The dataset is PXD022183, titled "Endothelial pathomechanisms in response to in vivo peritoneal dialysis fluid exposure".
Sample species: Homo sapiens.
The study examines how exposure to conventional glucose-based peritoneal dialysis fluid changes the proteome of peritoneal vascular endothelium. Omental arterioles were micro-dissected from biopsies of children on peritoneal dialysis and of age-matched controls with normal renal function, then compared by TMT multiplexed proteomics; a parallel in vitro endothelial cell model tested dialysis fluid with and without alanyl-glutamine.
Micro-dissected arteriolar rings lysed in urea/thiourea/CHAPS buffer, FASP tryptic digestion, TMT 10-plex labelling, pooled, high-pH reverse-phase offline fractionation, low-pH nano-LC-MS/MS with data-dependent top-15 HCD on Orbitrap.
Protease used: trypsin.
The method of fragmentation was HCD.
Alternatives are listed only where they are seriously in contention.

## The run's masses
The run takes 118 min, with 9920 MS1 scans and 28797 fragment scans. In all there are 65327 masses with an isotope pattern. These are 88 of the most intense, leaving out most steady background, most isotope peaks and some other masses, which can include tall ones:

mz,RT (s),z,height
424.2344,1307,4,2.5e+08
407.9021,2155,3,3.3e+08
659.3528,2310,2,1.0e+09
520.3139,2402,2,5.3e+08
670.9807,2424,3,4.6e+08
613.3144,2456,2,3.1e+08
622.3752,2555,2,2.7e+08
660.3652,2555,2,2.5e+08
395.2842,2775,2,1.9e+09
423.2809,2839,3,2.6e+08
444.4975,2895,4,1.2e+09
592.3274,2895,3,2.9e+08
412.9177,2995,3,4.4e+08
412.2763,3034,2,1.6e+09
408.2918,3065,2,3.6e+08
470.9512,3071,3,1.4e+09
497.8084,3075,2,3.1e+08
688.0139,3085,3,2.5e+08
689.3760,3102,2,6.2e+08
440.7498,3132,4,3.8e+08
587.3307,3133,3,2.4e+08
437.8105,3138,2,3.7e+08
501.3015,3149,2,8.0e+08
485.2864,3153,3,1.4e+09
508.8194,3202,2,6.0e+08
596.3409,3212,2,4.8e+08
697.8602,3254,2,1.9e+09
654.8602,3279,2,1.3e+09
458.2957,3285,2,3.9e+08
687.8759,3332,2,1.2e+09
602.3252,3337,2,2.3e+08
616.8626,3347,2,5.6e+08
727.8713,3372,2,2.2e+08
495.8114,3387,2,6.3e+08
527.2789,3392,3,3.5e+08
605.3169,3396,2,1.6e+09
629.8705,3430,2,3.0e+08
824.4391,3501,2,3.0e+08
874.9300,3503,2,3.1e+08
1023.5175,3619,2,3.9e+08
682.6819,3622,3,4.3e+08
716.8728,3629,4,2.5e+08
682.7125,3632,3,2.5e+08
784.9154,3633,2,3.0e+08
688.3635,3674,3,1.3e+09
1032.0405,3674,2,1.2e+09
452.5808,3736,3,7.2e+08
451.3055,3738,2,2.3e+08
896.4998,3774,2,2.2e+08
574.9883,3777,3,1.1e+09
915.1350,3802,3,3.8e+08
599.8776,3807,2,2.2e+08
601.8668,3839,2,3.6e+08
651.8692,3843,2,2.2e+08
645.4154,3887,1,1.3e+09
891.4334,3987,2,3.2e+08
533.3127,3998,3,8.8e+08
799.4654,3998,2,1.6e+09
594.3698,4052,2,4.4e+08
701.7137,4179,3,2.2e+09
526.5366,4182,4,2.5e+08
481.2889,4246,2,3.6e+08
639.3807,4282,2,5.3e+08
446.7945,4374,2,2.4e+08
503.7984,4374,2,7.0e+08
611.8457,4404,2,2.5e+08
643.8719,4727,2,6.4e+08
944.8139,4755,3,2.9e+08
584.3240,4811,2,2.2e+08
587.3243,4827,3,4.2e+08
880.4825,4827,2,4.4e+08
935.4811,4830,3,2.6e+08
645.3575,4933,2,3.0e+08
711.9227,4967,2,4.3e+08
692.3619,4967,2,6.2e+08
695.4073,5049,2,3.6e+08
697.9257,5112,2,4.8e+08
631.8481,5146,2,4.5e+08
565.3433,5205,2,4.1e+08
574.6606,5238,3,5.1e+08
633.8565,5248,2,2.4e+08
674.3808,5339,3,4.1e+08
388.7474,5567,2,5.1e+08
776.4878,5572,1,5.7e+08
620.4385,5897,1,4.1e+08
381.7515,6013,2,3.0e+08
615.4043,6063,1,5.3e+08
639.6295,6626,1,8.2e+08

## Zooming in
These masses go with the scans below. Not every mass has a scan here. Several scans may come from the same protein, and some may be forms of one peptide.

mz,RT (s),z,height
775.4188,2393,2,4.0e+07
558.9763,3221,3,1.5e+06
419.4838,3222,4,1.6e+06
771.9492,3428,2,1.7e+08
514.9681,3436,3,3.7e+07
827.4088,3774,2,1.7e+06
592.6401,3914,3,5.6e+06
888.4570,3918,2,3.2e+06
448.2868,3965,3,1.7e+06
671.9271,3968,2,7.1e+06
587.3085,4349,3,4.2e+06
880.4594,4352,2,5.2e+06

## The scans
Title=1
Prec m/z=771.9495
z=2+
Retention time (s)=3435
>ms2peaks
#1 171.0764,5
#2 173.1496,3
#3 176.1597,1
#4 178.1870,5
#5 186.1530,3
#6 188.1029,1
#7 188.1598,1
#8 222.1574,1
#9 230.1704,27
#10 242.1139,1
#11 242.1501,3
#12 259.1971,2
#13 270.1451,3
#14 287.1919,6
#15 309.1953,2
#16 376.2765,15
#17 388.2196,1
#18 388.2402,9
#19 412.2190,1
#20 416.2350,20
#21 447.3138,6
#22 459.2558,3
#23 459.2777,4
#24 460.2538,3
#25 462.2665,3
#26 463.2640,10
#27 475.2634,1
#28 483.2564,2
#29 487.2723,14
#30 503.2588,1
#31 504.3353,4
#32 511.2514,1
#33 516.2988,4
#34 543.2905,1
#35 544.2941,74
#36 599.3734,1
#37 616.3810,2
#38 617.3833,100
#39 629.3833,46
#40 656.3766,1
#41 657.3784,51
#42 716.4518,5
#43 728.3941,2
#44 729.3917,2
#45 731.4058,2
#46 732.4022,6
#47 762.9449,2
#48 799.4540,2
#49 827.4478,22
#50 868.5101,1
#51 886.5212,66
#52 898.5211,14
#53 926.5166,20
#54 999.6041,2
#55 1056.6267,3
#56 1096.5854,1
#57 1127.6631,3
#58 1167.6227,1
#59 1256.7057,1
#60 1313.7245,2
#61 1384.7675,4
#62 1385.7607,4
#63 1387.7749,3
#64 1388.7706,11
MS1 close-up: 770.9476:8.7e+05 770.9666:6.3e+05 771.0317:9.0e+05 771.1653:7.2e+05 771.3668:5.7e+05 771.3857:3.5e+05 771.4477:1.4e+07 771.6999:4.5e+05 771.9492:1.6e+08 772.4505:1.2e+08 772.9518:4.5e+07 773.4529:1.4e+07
Call: [+229.1629]-GEAGIP[+15.9949]GVP[+15.9949]GAK[+229.1629], 0.75; else another sequence or form, 0.25
Fragment annotation: internal P[+15.9949]G at 171.0764, tag ion at 230.1704, internal P[+15.9949]GA at 242.1139, internal AGI at 242.1501, a1 at 259.1971, internal P[+15.9949]GV at 270.1451, b1 at 287.1919, y1 at 376.2765, a2 at 388.2402, b2 at 416.2350, y2 at 447.3138, a3 at 459.2777, b3 at 487.2723, y3 at 504.3353, internal P[+15.9949]GVP[+15.9949]GA at 511.2514, a4 at 516.2988, b4 at 544.2941, y4-H2O at 599.3734, y4 at 617.3833, a5 at 629.3833, b5 at 657.3784, y5 at 716.4518, p-H2O(2+) at 762.9449, a7 at 799.4540, b7 at 827.4478, y7 at 886.5212, a8 at 898.5211, b8 at 926.5166, y8 at 999.6041, y9 at 1056.6267, b10 at 1096.5854, y10 at 1127.6631, b11 at 1167.6227, y11 at 1256.7057

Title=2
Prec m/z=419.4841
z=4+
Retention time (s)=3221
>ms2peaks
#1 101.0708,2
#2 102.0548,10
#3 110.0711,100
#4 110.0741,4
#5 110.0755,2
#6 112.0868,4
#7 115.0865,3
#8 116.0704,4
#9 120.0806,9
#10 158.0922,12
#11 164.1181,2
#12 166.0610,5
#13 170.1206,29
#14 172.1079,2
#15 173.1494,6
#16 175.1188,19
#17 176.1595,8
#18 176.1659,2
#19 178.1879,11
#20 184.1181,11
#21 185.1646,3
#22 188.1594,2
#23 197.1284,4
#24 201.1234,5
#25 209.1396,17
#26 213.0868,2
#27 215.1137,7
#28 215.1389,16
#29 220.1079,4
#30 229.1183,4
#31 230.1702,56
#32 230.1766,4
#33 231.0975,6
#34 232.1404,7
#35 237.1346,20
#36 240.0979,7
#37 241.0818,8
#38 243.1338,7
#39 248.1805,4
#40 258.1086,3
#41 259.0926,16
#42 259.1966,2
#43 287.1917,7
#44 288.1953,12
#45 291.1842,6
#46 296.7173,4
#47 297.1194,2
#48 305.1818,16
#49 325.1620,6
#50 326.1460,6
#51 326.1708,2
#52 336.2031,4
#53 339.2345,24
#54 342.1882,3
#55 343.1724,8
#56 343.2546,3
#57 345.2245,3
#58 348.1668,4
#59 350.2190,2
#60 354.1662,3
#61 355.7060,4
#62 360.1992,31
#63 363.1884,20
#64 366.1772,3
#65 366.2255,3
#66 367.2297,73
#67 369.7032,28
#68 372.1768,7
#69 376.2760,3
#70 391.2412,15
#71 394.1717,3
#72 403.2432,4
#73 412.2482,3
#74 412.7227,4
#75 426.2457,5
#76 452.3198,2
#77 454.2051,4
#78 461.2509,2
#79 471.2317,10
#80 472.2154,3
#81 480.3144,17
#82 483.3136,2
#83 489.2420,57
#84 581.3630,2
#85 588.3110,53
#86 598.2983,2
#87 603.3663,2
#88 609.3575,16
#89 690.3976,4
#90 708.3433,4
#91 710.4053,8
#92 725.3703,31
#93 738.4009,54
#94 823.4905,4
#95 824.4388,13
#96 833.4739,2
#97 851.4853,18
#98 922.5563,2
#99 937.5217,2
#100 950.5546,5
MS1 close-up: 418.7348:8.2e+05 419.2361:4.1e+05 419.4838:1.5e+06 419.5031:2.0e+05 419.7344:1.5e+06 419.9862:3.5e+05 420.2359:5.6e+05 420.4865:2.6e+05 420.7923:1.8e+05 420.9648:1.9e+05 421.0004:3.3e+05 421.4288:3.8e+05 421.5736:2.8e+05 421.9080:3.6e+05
Call: [+229.1629]-HLEEIVHVEQGR, 0.99
Fragment annotation: imm(Q) at 101.0708, imm(E) at 102.0548, imm(H) at 110.0711, imm(R-NH3) at 112.0868, y1-NH3 at 158.0922, y1 at 175.1188, b1(2+) at 184.1181, internal VE-CO at 201.1234, internal VH-CO at 209.1396, y2-NH3 at 215.1137, internal LE-CO at 215.1389, internal VE at 229.1183, tag ion at 230.1702, internal EE-CO at 231.0975, y2 at 232.1404, internal VH at 237.1346, internal EQ-H2O at 240.0979, internal EE-H2O at 241.0818, internal LE at 243.1338, internal EQ at 258.1086, internal EE at 259.0926, b3(2+) at 305.1818, internal VHV at 336.2031, a1 at 339.2345, y3-H2O at 342.1882, y3-NH3 at 343.1724, internal HVE-H2O at 348.1668, internal IVH at 350.2190, internal LEE-H2O at 354.1662, y3 at 360.1992, y6(2+) at 363.1884, internal HVE at 366.1772, b1 at 367.2297, b4(2+) at 369.7032, internal LEE at 372.1768, y7(2+) at 412.7227, b5(2+) at 426.2457, a2 at 452.3198, y4-H2O at 471.2317, y4-NH3 at 472.2154, b2 at 480.3144, y4 at 489.2420, a3 at 581.3630, y5 at 588.3110, b3 at 609.3575, y6-NH3 at 708.3433, a4 at 710.4053, y6 at 725.3703, b4 at 738.4009, a5 at 823.4905, y7 at 824.4388, b5-H2O at 833.4739, b5 at 851.4853, a6 at 922.5563, y8 at 937.5217, b6 at 950.5546

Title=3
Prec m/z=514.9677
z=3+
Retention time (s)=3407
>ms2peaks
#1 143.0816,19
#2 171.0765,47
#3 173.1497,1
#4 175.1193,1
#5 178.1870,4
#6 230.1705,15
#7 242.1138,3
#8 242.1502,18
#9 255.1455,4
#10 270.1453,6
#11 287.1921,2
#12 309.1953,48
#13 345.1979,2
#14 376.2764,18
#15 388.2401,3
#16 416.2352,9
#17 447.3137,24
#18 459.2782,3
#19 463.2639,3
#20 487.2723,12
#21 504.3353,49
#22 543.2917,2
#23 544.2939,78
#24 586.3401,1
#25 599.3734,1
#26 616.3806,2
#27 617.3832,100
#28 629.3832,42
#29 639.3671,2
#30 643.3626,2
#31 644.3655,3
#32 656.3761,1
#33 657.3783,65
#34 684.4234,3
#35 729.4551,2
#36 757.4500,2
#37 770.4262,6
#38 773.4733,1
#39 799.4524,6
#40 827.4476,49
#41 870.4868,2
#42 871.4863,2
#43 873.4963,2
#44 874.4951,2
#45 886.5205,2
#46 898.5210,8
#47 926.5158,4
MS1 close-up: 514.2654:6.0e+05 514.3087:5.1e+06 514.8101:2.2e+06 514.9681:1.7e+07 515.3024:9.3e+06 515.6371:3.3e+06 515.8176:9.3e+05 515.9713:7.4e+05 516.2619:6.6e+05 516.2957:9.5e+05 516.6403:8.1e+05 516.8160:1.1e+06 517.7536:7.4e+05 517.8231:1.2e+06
Call: [+229.1629]-GEAGIP[+15.9949]GVP[+15.9949]GAK[+229.1629], 0.90
Fragment annotation: internal P[+15.9949]G-CO at 143.0816, internal P[+15.9949]G at 171.0765, tag ion at 230.1705, internal P[+15.9949]GA at 242.1138, internal AGI at 242.1502, internal P[+15.9949]GV at 270.1453, b1 at 287.1921, y4(2+) at 309.1953, y1 at 376.2764, a2 at 388.2401, b2 at 416.2352, y2 at 447.3137, a3 at 459.2782, b3 at 487.2723, y3 at 504.3353, b4 at 544.2939, y4-H2O at 599.3734, y4 at 617.3832, a5 at 629.3832, b5-H2O at 639.3671, b5 at 657.3783, b6 at 770.4262, y6 at 773.4733, a7 at 799.4524, b7 at 827.4476, y7 at 886.5205, a8 at 898.5210, b8 at 926.5158

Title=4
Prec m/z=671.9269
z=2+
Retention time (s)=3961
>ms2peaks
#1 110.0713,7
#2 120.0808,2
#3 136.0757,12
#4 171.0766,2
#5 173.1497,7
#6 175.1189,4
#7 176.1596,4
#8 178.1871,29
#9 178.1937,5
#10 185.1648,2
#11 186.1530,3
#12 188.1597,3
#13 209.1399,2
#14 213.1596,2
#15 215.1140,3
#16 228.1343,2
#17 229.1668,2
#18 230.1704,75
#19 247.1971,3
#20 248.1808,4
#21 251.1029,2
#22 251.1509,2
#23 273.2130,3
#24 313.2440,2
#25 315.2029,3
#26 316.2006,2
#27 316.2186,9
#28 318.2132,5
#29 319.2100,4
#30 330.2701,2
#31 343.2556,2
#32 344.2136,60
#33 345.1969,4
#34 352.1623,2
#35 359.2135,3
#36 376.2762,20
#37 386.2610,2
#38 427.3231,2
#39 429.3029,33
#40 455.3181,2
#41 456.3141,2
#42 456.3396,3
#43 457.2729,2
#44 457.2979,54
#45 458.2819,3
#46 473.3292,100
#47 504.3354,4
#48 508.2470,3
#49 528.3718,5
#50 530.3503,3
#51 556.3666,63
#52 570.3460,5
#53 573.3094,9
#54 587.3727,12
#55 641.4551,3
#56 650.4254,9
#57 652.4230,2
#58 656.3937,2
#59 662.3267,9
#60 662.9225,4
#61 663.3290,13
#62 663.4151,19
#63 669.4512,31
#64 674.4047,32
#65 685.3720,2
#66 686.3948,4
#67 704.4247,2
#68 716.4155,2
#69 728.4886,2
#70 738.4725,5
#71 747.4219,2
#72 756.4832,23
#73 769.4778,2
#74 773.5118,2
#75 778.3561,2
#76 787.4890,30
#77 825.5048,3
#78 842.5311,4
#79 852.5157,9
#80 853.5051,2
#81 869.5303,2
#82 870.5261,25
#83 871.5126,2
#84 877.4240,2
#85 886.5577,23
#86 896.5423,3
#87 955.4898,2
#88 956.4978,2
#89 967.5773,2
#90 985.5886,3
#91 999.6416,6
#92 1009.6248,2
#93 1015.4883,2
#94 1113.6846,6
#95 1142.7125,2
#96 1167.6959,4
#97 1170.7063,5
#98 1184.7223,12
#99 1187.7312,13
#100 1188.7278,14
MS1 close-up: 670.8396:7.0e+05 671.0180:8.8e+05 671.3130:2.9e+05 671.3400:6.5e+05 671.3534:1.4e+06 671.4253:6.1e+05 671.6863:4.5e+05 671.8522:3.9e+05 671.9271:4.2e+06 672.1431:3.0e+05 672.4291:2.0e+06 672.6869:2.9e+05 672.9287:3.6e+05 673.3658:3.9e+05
Call: [+229.1629]-NIVLSNPK[+229.1629], 0.99
Fragment annotation: internal IV-CO at 185.1648, internal IV at 213.1596, tag ion at 230.1704, a1 at 316.2186, b1 at 344.2136, y1 at 376.2762, a2 at 429.3029, y2-H2O at 455.3181, b2 at 457.2979, y2 at 473.3292, a3 at 528.3718, b3 at 556.3666, y3-NH3 at 570.3460, y3 at 587.3727, a4 at 641.4551, b4-NH3 at 652.4230, y4-H2O at 656.3937, p-H2O(2+) at 662.9225, p-NH3(2+) at 663.4151, b4 at 669.4512, y4 at 674.4047, a5 at 728.4886, b5-H2O at 738.4725, b5 at 756.4832, y5-H2O at 769.4778, y5 at 787.4890, a6 at 842.5311, b6-H2O at 852.5157, b6-NH3 at 853.5051, y6-NH3 at 869.5303, b6 at 870.5261, y6 at 886.5577, b7 at 967.5773, y7 at 999.6416

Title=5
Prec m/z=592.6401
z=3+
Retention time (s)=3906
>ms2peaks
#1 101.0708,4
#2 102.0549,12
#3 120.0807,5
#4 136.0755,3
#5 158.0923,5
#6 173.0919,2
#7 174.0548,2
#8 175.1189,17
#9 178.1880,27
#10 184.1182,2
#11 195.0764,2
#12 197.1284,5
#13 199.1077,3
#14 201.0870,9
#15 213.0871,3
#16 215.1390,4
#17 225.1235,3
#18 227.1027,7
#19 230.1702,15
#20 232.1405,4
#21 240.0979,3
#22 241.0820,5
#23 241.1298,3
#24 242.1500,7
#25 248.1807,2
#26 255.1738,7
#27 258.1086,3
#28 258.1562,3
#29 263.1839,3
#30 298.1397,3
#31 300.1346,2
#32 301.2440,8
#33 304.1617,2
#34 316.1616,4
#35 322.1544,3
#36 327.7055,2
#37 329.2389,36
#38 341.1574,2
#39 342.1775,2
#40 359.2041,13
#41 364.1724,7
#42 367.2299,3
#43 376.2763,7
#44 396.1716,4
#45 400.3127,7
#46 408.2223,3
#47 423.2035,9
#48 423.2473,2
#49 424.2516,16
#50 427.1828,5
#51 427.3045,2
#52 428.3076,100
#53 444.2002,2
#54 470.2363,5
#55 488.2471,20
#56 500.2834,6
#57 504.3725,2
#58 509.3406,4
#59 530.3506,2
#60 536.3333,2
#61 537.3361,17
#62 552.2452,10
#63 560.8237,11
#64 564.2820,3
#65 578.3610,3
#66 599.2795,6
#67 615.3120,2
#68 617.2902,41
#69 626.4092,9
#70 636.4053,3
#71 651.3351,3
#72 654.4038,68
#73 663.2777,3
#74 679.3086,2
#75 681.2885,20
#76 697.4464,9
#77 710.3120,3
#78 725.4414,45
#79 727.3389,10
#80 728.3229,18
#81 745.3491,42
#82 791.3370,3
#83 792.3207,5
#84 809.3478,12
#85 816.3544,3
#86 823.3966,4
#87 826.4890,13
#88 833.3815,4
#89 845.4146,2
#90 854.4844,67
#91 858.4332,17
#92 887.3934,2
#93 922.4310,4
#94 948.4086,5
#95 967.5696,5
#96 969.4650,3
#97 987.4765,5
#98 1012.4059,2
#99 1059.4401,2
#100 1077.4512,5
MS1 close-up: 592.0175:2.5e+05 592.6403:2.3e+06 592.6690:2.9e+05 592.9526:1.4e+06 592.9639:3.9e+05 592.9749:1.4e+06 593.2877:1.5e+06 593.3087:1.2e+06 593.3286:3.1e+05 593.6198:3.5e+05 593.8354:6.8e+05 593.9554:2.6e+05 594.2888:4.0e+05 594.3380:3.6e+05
Call: [+229.1629]-VVPEAELQEETM[+15.9949]R, 0.99
Fragment annotation: imm(Q) at 101.0708, imm(E) at 102.0549, y1-NH3 at 158.0923, internal EA-CO at 173.0919, y1 at 175.1189, internal VP at 197.1284, internal PE-CO at 199.1077, internal EA at 201.0870, internal PE at 227.1027, tag ion at 230.1702, internal QE-H2O at 240.0979, internal LQ at 242.1500, internal QE at 258.1086, y2-CH4SO at 258.1562, internal PEA at 298.1397, a1 at 301.2440, y2 at 322.1544, b1 at 329.2389, y3-CH4SO at 359.2041, y6-H2O(2+) at 396.1716, a2 at 400.3127, y3 at 423.2035, internal PEAE at 427.1828, b2 at 428.3076, y4-CH4SO at 488.2471, y4 at 552.2452, y5-CH4SO at 617.2902, a4 at 626.4092, b4 at 654.4038, y5-H2O at 663.2777, y5 at 681.2885, a5 at 697.4464, b5 at 725.4414, y6-CH4SO at 745.3491, y6-H2O at 791.3370, y6-NH3 at 792.3207, y6 at 809.3478, a6 at 826.4890, b6 at 854.4844, y7-CH4SO at 858.4332, y7 at 922.4310, b7 at 967.5696, y8-CH4SO at 987.4765

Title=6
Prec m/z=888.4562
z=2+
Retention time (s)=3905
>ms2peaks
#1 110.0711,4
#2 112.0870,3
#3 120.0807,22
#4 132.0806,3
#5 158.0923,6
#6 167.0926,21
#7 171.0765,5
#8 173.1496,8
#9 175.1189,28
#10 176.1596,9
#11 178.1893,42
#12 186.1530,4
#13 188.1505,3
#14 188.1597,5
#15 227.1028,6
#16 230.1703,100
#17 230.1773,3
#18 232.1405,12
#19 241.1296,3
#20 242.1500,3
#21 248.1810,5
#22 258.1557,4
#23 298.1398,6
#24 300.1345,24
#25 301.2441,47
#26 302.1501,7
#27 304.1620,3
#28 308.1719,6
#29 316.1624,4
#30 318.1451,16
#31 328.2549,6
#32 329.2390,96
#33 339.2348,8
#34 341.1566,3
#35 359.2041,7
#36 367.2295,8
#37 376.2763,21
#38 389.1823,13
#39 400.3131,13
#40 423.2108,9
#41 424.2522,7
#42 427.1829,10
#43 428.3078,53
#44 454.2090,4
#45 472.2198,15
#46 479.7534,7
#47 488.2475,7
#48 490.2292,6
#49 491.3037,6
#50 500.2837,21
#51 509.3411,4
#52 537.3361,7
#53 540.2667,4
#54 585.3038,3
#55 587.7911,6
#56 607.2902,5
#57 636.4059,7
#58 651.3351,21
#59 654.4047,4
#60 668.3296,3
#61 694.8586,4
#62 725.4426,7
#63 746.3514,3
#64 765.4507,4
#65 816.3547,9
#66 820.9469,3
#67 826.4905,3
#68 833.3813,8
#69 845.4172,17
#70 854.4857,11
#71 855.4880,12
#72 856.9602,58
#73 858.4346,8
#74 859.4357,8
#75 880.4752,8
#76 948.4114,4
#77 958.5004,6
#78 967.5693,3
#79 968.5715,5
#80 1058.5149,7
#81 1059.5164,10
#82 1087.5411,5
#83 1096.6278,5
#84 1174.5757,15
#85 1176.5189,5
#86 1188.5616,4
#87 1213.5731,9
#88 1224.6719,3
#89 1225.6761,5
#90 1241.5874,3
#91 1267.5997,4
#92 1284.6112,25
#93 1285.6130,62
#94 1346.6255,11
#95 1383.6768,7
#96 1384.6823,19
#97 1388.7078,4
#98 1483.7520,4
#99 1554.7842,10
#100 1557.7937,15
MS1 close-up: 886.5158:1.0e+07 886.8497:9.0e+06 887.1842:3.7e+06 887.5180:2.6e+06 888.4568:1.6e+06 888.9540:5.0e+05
Same neutral mass as scan 5, in a different charge state and at about the same time. Shared peaks include that scan's b1, b2, b4, b5, b6, b7 and y1.
Call: [+229.1629]-VVPEAELQEETM[+15.9949]R, 0.99
Fragment annotation: imm(R-NH3) at 112.0870, y1-NH3 at 158.0923, y1 at 175.1189, tag ion at 230.1703, y2-CH4SO at 258.1557, internal PEA at 298.1398, a1 at 301.2441, b1 at 329.2390, y3-CH4SO at 359.2041, a2 at 400.3131, internal PEAE at 427.1829, b2 at 428.3078, y4-CH4SO at 488.2475, internal PEAEL at 540.2667, b4 at 654.4047, internal PEAELQ at 668.3296, b5 at 725.4426, a6 at 826.4905, b6 at 854.4857, y7-CH4SO at 858.4346, y7-CH4SO M+1 at 859.4357, b7 at 967.5693, y9-CH4SO at 1058.5149, b9 at 1224.6719, y11-CH4SO at 1284.6112, y12-CH4SO at 1383.6768

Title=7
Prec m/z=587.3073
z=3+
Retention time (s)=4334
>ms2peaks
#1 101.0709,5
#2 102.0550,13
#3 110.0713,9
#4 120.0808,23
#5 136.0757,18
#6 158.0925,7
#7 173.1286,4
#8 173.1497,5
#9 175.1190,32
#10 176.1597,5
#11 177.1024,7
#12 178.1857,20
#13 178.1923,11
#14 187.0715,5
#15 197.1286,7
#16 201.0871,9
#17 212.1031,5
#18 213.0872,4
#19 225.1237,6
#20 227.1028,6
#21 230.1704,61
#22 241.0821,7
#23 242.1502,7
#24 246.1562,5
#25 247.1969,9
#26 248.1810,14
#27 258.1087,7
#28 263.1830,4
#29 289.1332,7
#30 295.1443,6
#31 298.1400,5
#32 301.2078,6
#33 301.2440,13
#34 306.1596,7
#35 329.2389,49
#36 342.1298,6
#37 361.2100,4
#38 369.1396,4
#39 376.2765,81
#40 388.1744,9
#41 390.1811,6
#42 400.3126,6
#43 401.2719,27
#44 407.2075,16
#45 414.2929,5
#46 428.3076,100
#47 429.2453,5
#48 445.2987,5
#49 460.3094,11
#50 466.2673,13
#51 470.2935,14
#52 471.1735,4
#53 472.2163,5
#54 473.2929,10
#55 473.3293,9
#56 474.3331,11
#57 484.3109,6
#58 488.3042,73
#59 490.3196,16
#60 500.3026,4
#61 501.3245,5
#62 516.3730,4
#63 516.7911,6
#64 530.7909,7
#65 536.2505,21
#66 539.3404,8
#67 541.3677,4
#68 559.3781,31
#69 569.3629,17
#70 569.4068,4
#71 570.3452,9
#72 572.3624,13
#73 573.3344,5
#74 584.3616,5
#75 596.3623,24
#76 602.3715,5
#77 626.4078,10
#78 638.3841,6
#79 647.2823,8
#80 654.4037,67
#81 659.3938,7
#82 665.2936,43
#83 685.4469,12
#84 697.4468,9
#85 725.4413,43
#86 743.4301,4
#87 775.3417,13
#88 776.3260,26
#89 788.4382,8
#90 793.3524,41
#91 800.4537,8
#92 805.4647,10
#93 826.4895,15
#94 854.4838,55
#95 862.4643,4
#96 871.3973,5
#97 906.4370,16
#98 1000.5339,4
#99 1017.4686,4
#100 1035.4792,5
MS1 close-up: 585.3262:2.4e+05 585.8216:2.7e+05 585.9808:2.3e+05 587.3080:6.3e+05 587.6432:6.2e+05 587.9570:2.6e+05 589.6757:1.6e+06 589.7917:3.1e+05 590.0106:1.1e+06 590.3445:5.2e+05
Against scan 6, this peptide measures about 16.00 Da lighter. The peaks in common include that scan's b1, b2, b4, b5, b6 and y1.
Call: [+229.1629]-VVPEAELQEETMR, 0.99
Fragment annotation: imm(Q) at 101.0709, imm(E) at 102.0550, y1-NH3 at 158.0925, y1 at 175.1190, internal VP at 197.1286, internal EA at 201.0871, internal PE at 227.1028, tag ion at 230.1704, internal LQ at 242.1502, internal QE at 258.1087, y2-NH3 at 289.1332, internal PEA at 298.1400, a1 at 301.2440, y2 at 306.1596, b1 at 329.2389, y6-H2O(2+) at 388.1744, y3-NH3 at 390.1811, a2 at 400.3126, y3 at 407.2075, b2 at 428.3076, y4 at 536.2505, a4 at 626.4078, y5-H2O at 647.2823, b4 at 654.4037, y5 at 665.2936, a5 at 697.4468, b5 at 725.4413, y6-H2O at 775.3417, y6-NH3 at 776.3260, y6 at 793.3524, a6 at 826.4895, b6 at 854.4838, y7 at 906.4370, y8-H2O at 1017.4686, y8 at 1035.4792

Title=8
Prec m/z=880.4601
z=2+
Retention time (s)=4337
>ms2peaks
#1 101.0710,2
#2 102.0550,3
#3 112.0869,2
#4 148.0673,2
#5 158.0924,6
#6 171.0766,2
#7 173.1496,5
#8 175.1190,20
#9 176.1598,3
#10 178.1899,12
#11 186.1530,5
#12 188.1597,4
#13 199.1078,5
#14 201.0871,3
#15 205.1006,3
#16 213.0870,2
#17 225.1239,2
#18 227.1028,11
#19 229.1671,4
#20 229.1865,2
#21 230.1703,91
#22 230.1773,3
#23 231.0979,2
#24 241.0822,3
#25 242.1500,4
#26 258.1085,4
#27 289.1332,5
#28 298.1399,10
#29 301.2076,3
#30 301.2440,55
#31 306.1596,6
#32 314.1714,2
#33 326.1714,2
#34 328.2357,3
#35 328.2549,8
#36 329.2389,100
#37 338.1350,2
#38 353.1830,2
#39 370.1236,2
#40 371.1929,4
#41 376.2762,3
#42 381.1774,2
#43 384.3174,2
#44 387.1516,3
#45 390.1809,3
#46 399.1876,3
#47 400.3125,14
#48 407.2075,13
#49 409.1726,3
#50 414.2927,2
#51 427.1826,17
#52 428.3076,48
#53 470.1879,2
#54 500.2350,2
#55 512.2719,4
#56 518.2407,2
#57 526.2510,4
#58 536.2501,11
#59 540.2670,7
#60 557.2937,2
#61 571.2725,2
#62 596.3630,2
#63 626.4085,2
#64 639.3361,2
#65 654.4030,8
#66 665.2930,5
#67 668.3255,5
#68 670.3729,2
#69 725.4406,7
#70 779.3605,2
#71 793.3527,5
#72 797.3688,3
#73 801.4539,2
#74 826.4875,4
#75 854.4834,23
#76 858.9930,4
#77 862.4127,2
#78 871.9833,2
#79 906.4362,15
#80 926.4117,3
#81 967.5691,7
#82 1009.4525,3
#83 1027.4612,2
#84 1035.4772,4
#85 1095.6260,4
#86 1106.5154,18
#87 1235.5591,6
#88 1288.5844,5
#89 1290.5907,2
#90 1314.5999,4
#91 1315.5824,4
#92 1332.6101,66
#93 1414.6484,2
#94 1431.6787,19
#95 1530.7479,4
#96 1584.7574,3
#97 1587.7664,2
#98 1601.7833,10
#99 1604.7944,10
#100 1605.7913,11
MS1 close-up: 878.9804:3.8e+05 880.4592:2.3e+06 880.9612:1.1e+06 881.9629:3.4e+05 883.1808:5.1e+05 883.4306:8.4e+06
Same neutral mass as scan 7, at another charge and at about the same time. Shared peaks include scan 7's y1, y2, y3, y4, y5, y6, y7 and y8.
Call: [+229.1629]-VVPEAELQEETMR, 0.99
Fragment annotation: imm(Q) at 101.0710, imm(E) at 102.0550, imm(R-NH3) at 112.0869, y1-NH3 at 158.0924, y1 at 175.1190, internal PE-CO at 199.1078, internal EA at 201.0871, internal ET-H2O at 213.0870, internal PE at 227.1028, tag ion at 230.1703, internal ET at 231.0979, internal LQ at 242.1500, internal QE at 258.1085, y2-NH3 at 289.1332, internal PEA at 298.1399, a1 at 301.2440, y2 at 306.1596, internal AEL at 314.1714, internal VPE at 326.1714, b1 at 329.2389, internal ELQ-H2O at 353.1830, internal ELQ at 371.1929, internal QEE at 387.1516, y3-NH3 at 390.1809, a2 at 400.3125, y3 at 407.2075, internal PEAE at 427.1826, b2 at 428.3076, internal ELQE at 500.2350, y8(2+) at 518.2407, y4 at 536.2501, internal PEAEL at 540.2670, a4 at 626.4085, b4 at 654.4030, y5 at 665.2930, internal PEAELQ at 668.3255, b5 at 725.4406, y6 at 793.3527, a6 at 826.4875, b6 at 854.4834, y7 at 906.4362, b7 at 967.5691, y8 at 1035.4772, b8 at 1095.6260, y9 at 1106.5154, y10 at 1235.5591, y11-H2O at 1314.5999, y11-NH3 at 1315.5824, y11 at 1332.6101, y12-NH3 at 1414.6484, y12 at 1431.6787

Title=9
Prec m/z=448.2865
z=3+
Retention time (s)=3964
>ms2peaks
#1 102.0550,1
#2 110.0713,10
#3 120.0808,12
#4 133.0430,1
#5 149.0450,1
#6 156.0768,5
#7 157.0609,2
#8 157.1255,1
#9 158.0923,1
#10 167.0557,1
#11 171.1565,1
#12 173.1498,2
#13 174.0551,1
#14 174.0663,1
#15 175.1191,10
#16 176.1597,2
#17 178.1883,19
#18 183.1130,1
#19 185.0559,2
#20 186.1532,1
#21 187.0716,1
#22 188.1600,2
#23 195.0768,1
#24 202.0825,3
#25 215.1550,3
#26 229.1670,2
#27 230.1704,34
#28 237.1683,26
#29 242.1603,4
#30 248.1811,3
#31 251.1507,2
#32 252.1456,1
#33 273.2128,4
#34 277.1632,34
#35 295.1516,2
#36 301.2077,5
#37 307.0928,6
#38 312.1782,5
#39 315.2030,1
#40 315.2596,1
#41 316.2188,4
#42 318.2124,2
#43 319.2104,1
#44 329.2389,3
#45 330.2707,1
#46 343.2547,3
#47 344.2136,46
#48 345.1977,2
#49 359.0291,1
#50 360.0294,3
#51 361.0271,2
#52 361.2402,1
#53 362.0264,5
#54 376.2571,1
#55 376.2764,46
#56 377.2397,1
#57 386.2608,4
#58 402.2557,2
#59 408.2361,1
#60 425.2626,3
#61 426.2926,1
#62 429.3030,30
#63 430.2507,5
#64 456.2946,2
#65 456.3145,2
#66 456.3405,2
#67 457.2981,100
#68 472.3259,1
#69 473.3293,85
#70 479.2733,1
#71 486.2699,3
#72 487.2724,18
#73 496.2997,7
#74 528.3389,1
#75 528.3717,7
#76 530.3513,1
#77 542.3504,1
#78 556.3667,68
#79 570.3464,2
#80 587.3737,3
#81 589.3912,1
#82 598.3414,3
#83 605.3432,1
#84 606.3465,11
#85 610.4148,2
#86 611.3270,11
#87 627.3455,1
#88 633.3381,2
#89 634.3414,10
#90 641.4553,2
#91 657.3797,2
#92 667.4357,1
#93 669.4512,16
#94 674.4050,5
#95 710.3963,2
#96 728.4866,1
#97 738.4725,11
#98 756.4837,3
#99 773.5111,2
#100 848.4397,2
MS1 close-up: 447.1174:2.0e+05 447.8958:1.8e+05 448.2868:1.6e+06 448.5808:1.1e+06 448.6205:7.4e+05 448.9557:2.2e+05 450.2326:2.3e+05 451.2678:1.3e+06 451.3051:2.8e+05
Same neutral mass as scan 4, at another charge and at about the same time. Shared peaks include that scan's b2, b3, b4, b5, y1, y2, y3 and y4.
Call: [+229.1629]-NIVLSNPK[+229.1629], 0.99
Fragment annotation: internal SN at 202.0825, tag ion at 230.1704, y2(2+) at 237.1683, a1 at 316.2188, b1 at 344.2136, y1 at 376.2764, a2 at 429.3030, b2 at 457.2981, y2 at 473.3293, a3 at 528.3717, b3 at 556.3667, y3-NH3 at 570.3464, y3 at 587.3737, a4 at 641.4553, y4-NH3 at 657.3797, b4 at 669.4512, y4 at 674.4050, a5 at 728.4866, b5-H2O at 738.4725, b5 at 756.4837

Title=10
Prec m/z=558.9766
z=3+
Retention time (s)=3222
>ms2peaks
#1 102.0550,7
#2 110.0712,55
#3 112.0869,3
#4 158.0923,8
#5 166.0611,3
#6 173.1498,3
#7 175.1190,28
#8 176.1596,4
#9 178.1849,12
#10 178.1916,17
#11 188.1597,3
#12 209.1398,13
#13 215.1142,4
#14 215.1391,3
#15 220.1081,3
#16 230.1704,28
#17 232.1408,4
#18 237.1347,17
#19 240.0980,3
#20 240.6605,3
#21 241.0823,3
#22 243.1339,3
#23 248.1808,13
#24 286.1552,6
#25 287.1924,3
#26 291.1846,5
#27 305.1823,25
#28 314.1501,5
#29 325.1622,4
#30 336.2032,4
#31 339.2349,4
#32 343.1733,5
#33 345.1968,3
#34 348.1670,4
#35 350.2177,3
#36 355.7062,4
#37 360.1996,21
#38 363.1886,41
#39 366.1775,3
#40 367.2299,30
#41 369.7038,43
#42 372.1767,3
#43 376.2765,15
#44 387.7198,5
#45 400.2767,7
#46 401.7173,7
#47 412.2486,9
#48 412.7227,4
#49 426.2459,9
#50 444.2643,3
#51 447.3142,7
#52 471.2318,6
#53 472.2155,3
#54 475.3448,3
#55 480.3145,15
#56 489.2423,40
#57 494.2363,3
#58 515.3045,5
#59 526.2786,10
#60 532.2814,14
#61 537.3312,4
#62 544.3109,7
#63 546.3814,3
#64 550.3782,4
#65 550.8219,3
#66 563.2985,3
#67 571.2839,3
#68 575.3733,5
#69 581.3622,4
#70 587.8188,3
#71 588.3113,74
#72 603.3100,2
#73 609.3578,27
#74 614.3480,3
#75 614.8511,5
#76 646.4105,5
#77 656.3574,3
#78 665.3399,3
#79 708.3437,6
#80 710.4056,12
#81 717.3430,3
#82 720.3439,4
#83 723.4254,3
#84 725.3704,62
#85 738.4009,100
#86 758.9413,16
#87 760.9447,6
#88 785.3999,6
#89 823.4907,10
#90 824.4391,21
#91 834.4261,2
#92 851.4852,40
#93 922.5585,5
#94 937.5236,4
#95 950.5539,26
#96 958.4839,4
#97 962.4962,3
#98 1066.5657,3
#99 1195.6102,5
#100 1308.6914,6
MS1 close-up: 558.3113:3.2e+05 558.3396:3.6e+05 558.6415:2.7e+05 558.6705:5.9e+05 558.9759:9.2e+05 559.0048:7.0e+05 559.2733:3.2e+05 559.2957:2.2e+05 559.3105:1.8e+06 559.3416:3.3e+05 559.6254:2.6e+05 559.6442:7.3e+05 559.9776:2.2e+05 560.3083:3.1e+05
The same neutral mass as scan 2, at another charge and at about the same time. Shared peaks include that scan's y3, y4, y5, y6, y6(2+), y7, y7(2+) and y8.
Call: [+229.1629]-HLEEIVHVEQGR, 0.99
Fragment annotation: imm(E) at 102.0550, imm(H) at 110.0712, imm(R-NH3) at 112.0869, y1-NH3 at 158.0923, y1 at 175.1190, internal VH-CO at 209.1398, y2-NH3 at 215.1142, internal LE-CO at 215.1391, tag ion at 230.1704, y2 at 232.1408, internal VH at 237.1347, b2(2+) at 240.6605, internal LE at 243.1339, b3(2+) at 305.1823, internal VHV at 336.2032, a1 at 339.2349, y3-NH3 at 343.1733, internal HVE-H2O at 348.1670, internal IVH at 350.2177, y3 at 360.1996, y6(2+) at 363.1886, internal HVE at 366.1775, b1 at 367.2299, b4(2+) at 369.7038, internal LEE at 372.1767, y7(2+) at 412.7227, b5(2+) at 426.2459, y4-H2O at 471.2318, y4-NH3 at 472.2155, b2 at 480.3145, y4 at 489.2423, internal HVEQ at 494.2363, b7(2+) at 544.3109, y5-NH3 at 571.2839, a3 at 581.3622, y5 at 588.3113, b3 at 609.3578, y6-NH3 at 708.3437, a4 at 710.4056, y6 at 725.3704, b4 at 738.4009, a5 at 823.4907, y7 at 824.4391, b5 at 851.4852, a6 at 922.5585, y8 at 937.5236, b6 at 950.5539, y9 at 1066.5657, y10 at 1195.6102, y11 at 1308.6914

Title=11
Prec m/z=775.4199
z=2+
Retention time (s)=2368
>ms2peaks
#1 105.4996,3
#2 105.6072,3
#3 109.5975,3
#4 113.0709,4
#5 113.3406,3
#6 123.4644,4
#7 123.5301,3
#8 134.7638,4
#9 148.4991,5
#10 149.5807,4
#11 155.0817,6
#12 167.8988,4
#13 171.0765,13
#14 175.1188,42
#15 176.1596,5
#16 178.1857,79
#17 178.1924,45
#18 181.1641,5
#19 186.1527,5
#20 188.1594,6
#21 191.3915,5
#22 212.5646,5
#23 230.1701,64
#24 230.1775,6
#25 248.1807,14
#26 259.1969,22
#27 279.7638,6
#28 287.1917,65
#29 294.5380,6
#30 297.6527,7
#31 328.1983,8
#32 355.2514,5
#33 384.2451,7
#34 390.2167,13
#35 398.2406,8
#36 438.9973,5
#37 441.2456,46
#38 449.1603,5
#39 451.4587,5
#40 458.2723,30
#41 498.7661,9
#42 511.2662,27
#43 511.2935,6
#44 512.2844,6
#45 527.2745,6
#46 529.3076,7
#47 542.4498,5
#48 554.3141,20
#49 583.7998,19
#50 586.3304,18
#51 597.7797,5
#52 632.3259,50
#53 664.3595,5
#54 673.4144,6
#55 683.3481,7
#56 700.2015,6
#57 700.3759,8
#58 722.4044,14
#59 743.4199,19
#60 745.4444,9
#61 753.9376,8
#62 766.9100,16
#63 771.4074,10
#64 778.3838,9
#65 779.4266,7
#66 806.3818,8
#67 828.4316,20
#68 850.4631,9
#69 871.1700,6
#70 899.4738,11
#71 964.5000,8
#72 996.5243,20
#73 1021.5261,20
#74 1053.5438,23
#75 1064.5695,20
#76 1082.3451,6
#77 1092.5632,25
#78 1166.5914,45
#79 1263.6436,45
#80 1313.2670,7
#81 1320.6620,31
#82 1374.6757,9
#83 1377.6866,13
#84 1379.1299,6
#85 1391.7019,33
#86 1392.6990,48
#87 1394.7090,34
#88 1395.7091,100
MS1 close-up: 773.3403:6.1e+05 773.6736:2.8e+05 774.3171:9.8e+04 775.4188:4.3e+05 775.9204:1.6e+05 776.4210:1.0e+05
Call: [+229.1629]-GPP[+15.9949]GPAGANGAP[+15.9949]GLR, 0.75; else another sequence or form, 0.25
Fragment annotation: internal GP at 155.0817, internal P[+15.9949]G at 171.0765, y1 at 175.1188, tag ion at 230.1701, a1 at 259.1969, b1 at 287.1917, y3-NH3 at 328.1983, b2 at 384.2451, y4-NH3 at 441.2456, y4 at 458.2723, y11(2+) at 498.7661, y5-NH3 at 512.2844, y12(2+) at 527.2745, y5 at 529.3076, b4 at 554.3141, y13(2+) at 583.7998, y6 at 586.3304, y14(2+) at 632.3259, y7-NH3 at 683.3481, y7 at 700.3759, b6 at 722.4044, p-NH3(2+) at 766.9100, y8 at 771.4074, b7 at 779.4266, y9 at 828.4316, b8 at 850.4631, y10 at 899.4738, b9 at 964.5000, y11 at 996.5243, b10 at 1021.5261, y12 at 1053.5438, a11 at 1064.5695, b11 at 1092.5632, y13 at 1166.5914, y14 at 1263.6436

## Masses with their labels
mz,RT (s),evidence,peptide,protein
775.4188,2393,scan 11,[+229.1629]-GPP[+15.9949]GPAGANGAP[+15.9949]GLR (uncertain),"COL3A1, if the peptide is right"
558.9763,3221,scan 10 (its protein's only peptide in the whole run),[+229.1629]-HLEEIVHVEQGR,AMPD2 (rests on one peptide)
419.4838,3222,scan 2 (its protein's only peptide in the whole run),[+229.1629]-HLEEIVHVEQGR,AMPD2 (rests on one peptide)
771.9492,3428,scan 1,[+229.1629]-GEAGIP[+15.9949]GVP[+15.9949]GAK[+229.1629] (uncertain),"COL3A1, if the peptide is right"
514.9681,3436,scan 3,[+229.1629]-GEAGIP[+15.9949]GVP[+15.9949]GAK[+229.1629],COL3A1
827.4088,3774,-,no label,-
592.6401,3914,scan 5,[+229.1629]-VVPEAELQEETM[+15.9949]R,ECHDC3
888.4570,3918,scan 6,[+229.1629]-VVPEAELQEETM[+15.9949]R,ECHDC3
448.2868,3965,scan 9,[+229.1629]-NIVLSNPK[+229.1629],ECHDC3
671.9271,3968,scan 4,[+229.1629]-NIVLSNPK[+229.1629],ECHDC3
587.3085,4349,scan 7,[+229.1629]-VVPEAELQEETMR,ECHDC3
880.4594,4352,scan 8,[+229.1629]-VVPEAELQEETMR,ECHDC3

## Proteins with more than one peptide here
- Scans 4, 5, 6, 7, 8 and 9: 2 peptides of Enoyl-CoA hydratase domain-containing protein 3, mitochondrial (ECHDC3, Q96DC8). These scans cover residues 58-65 and 223-235 of its 303 residues.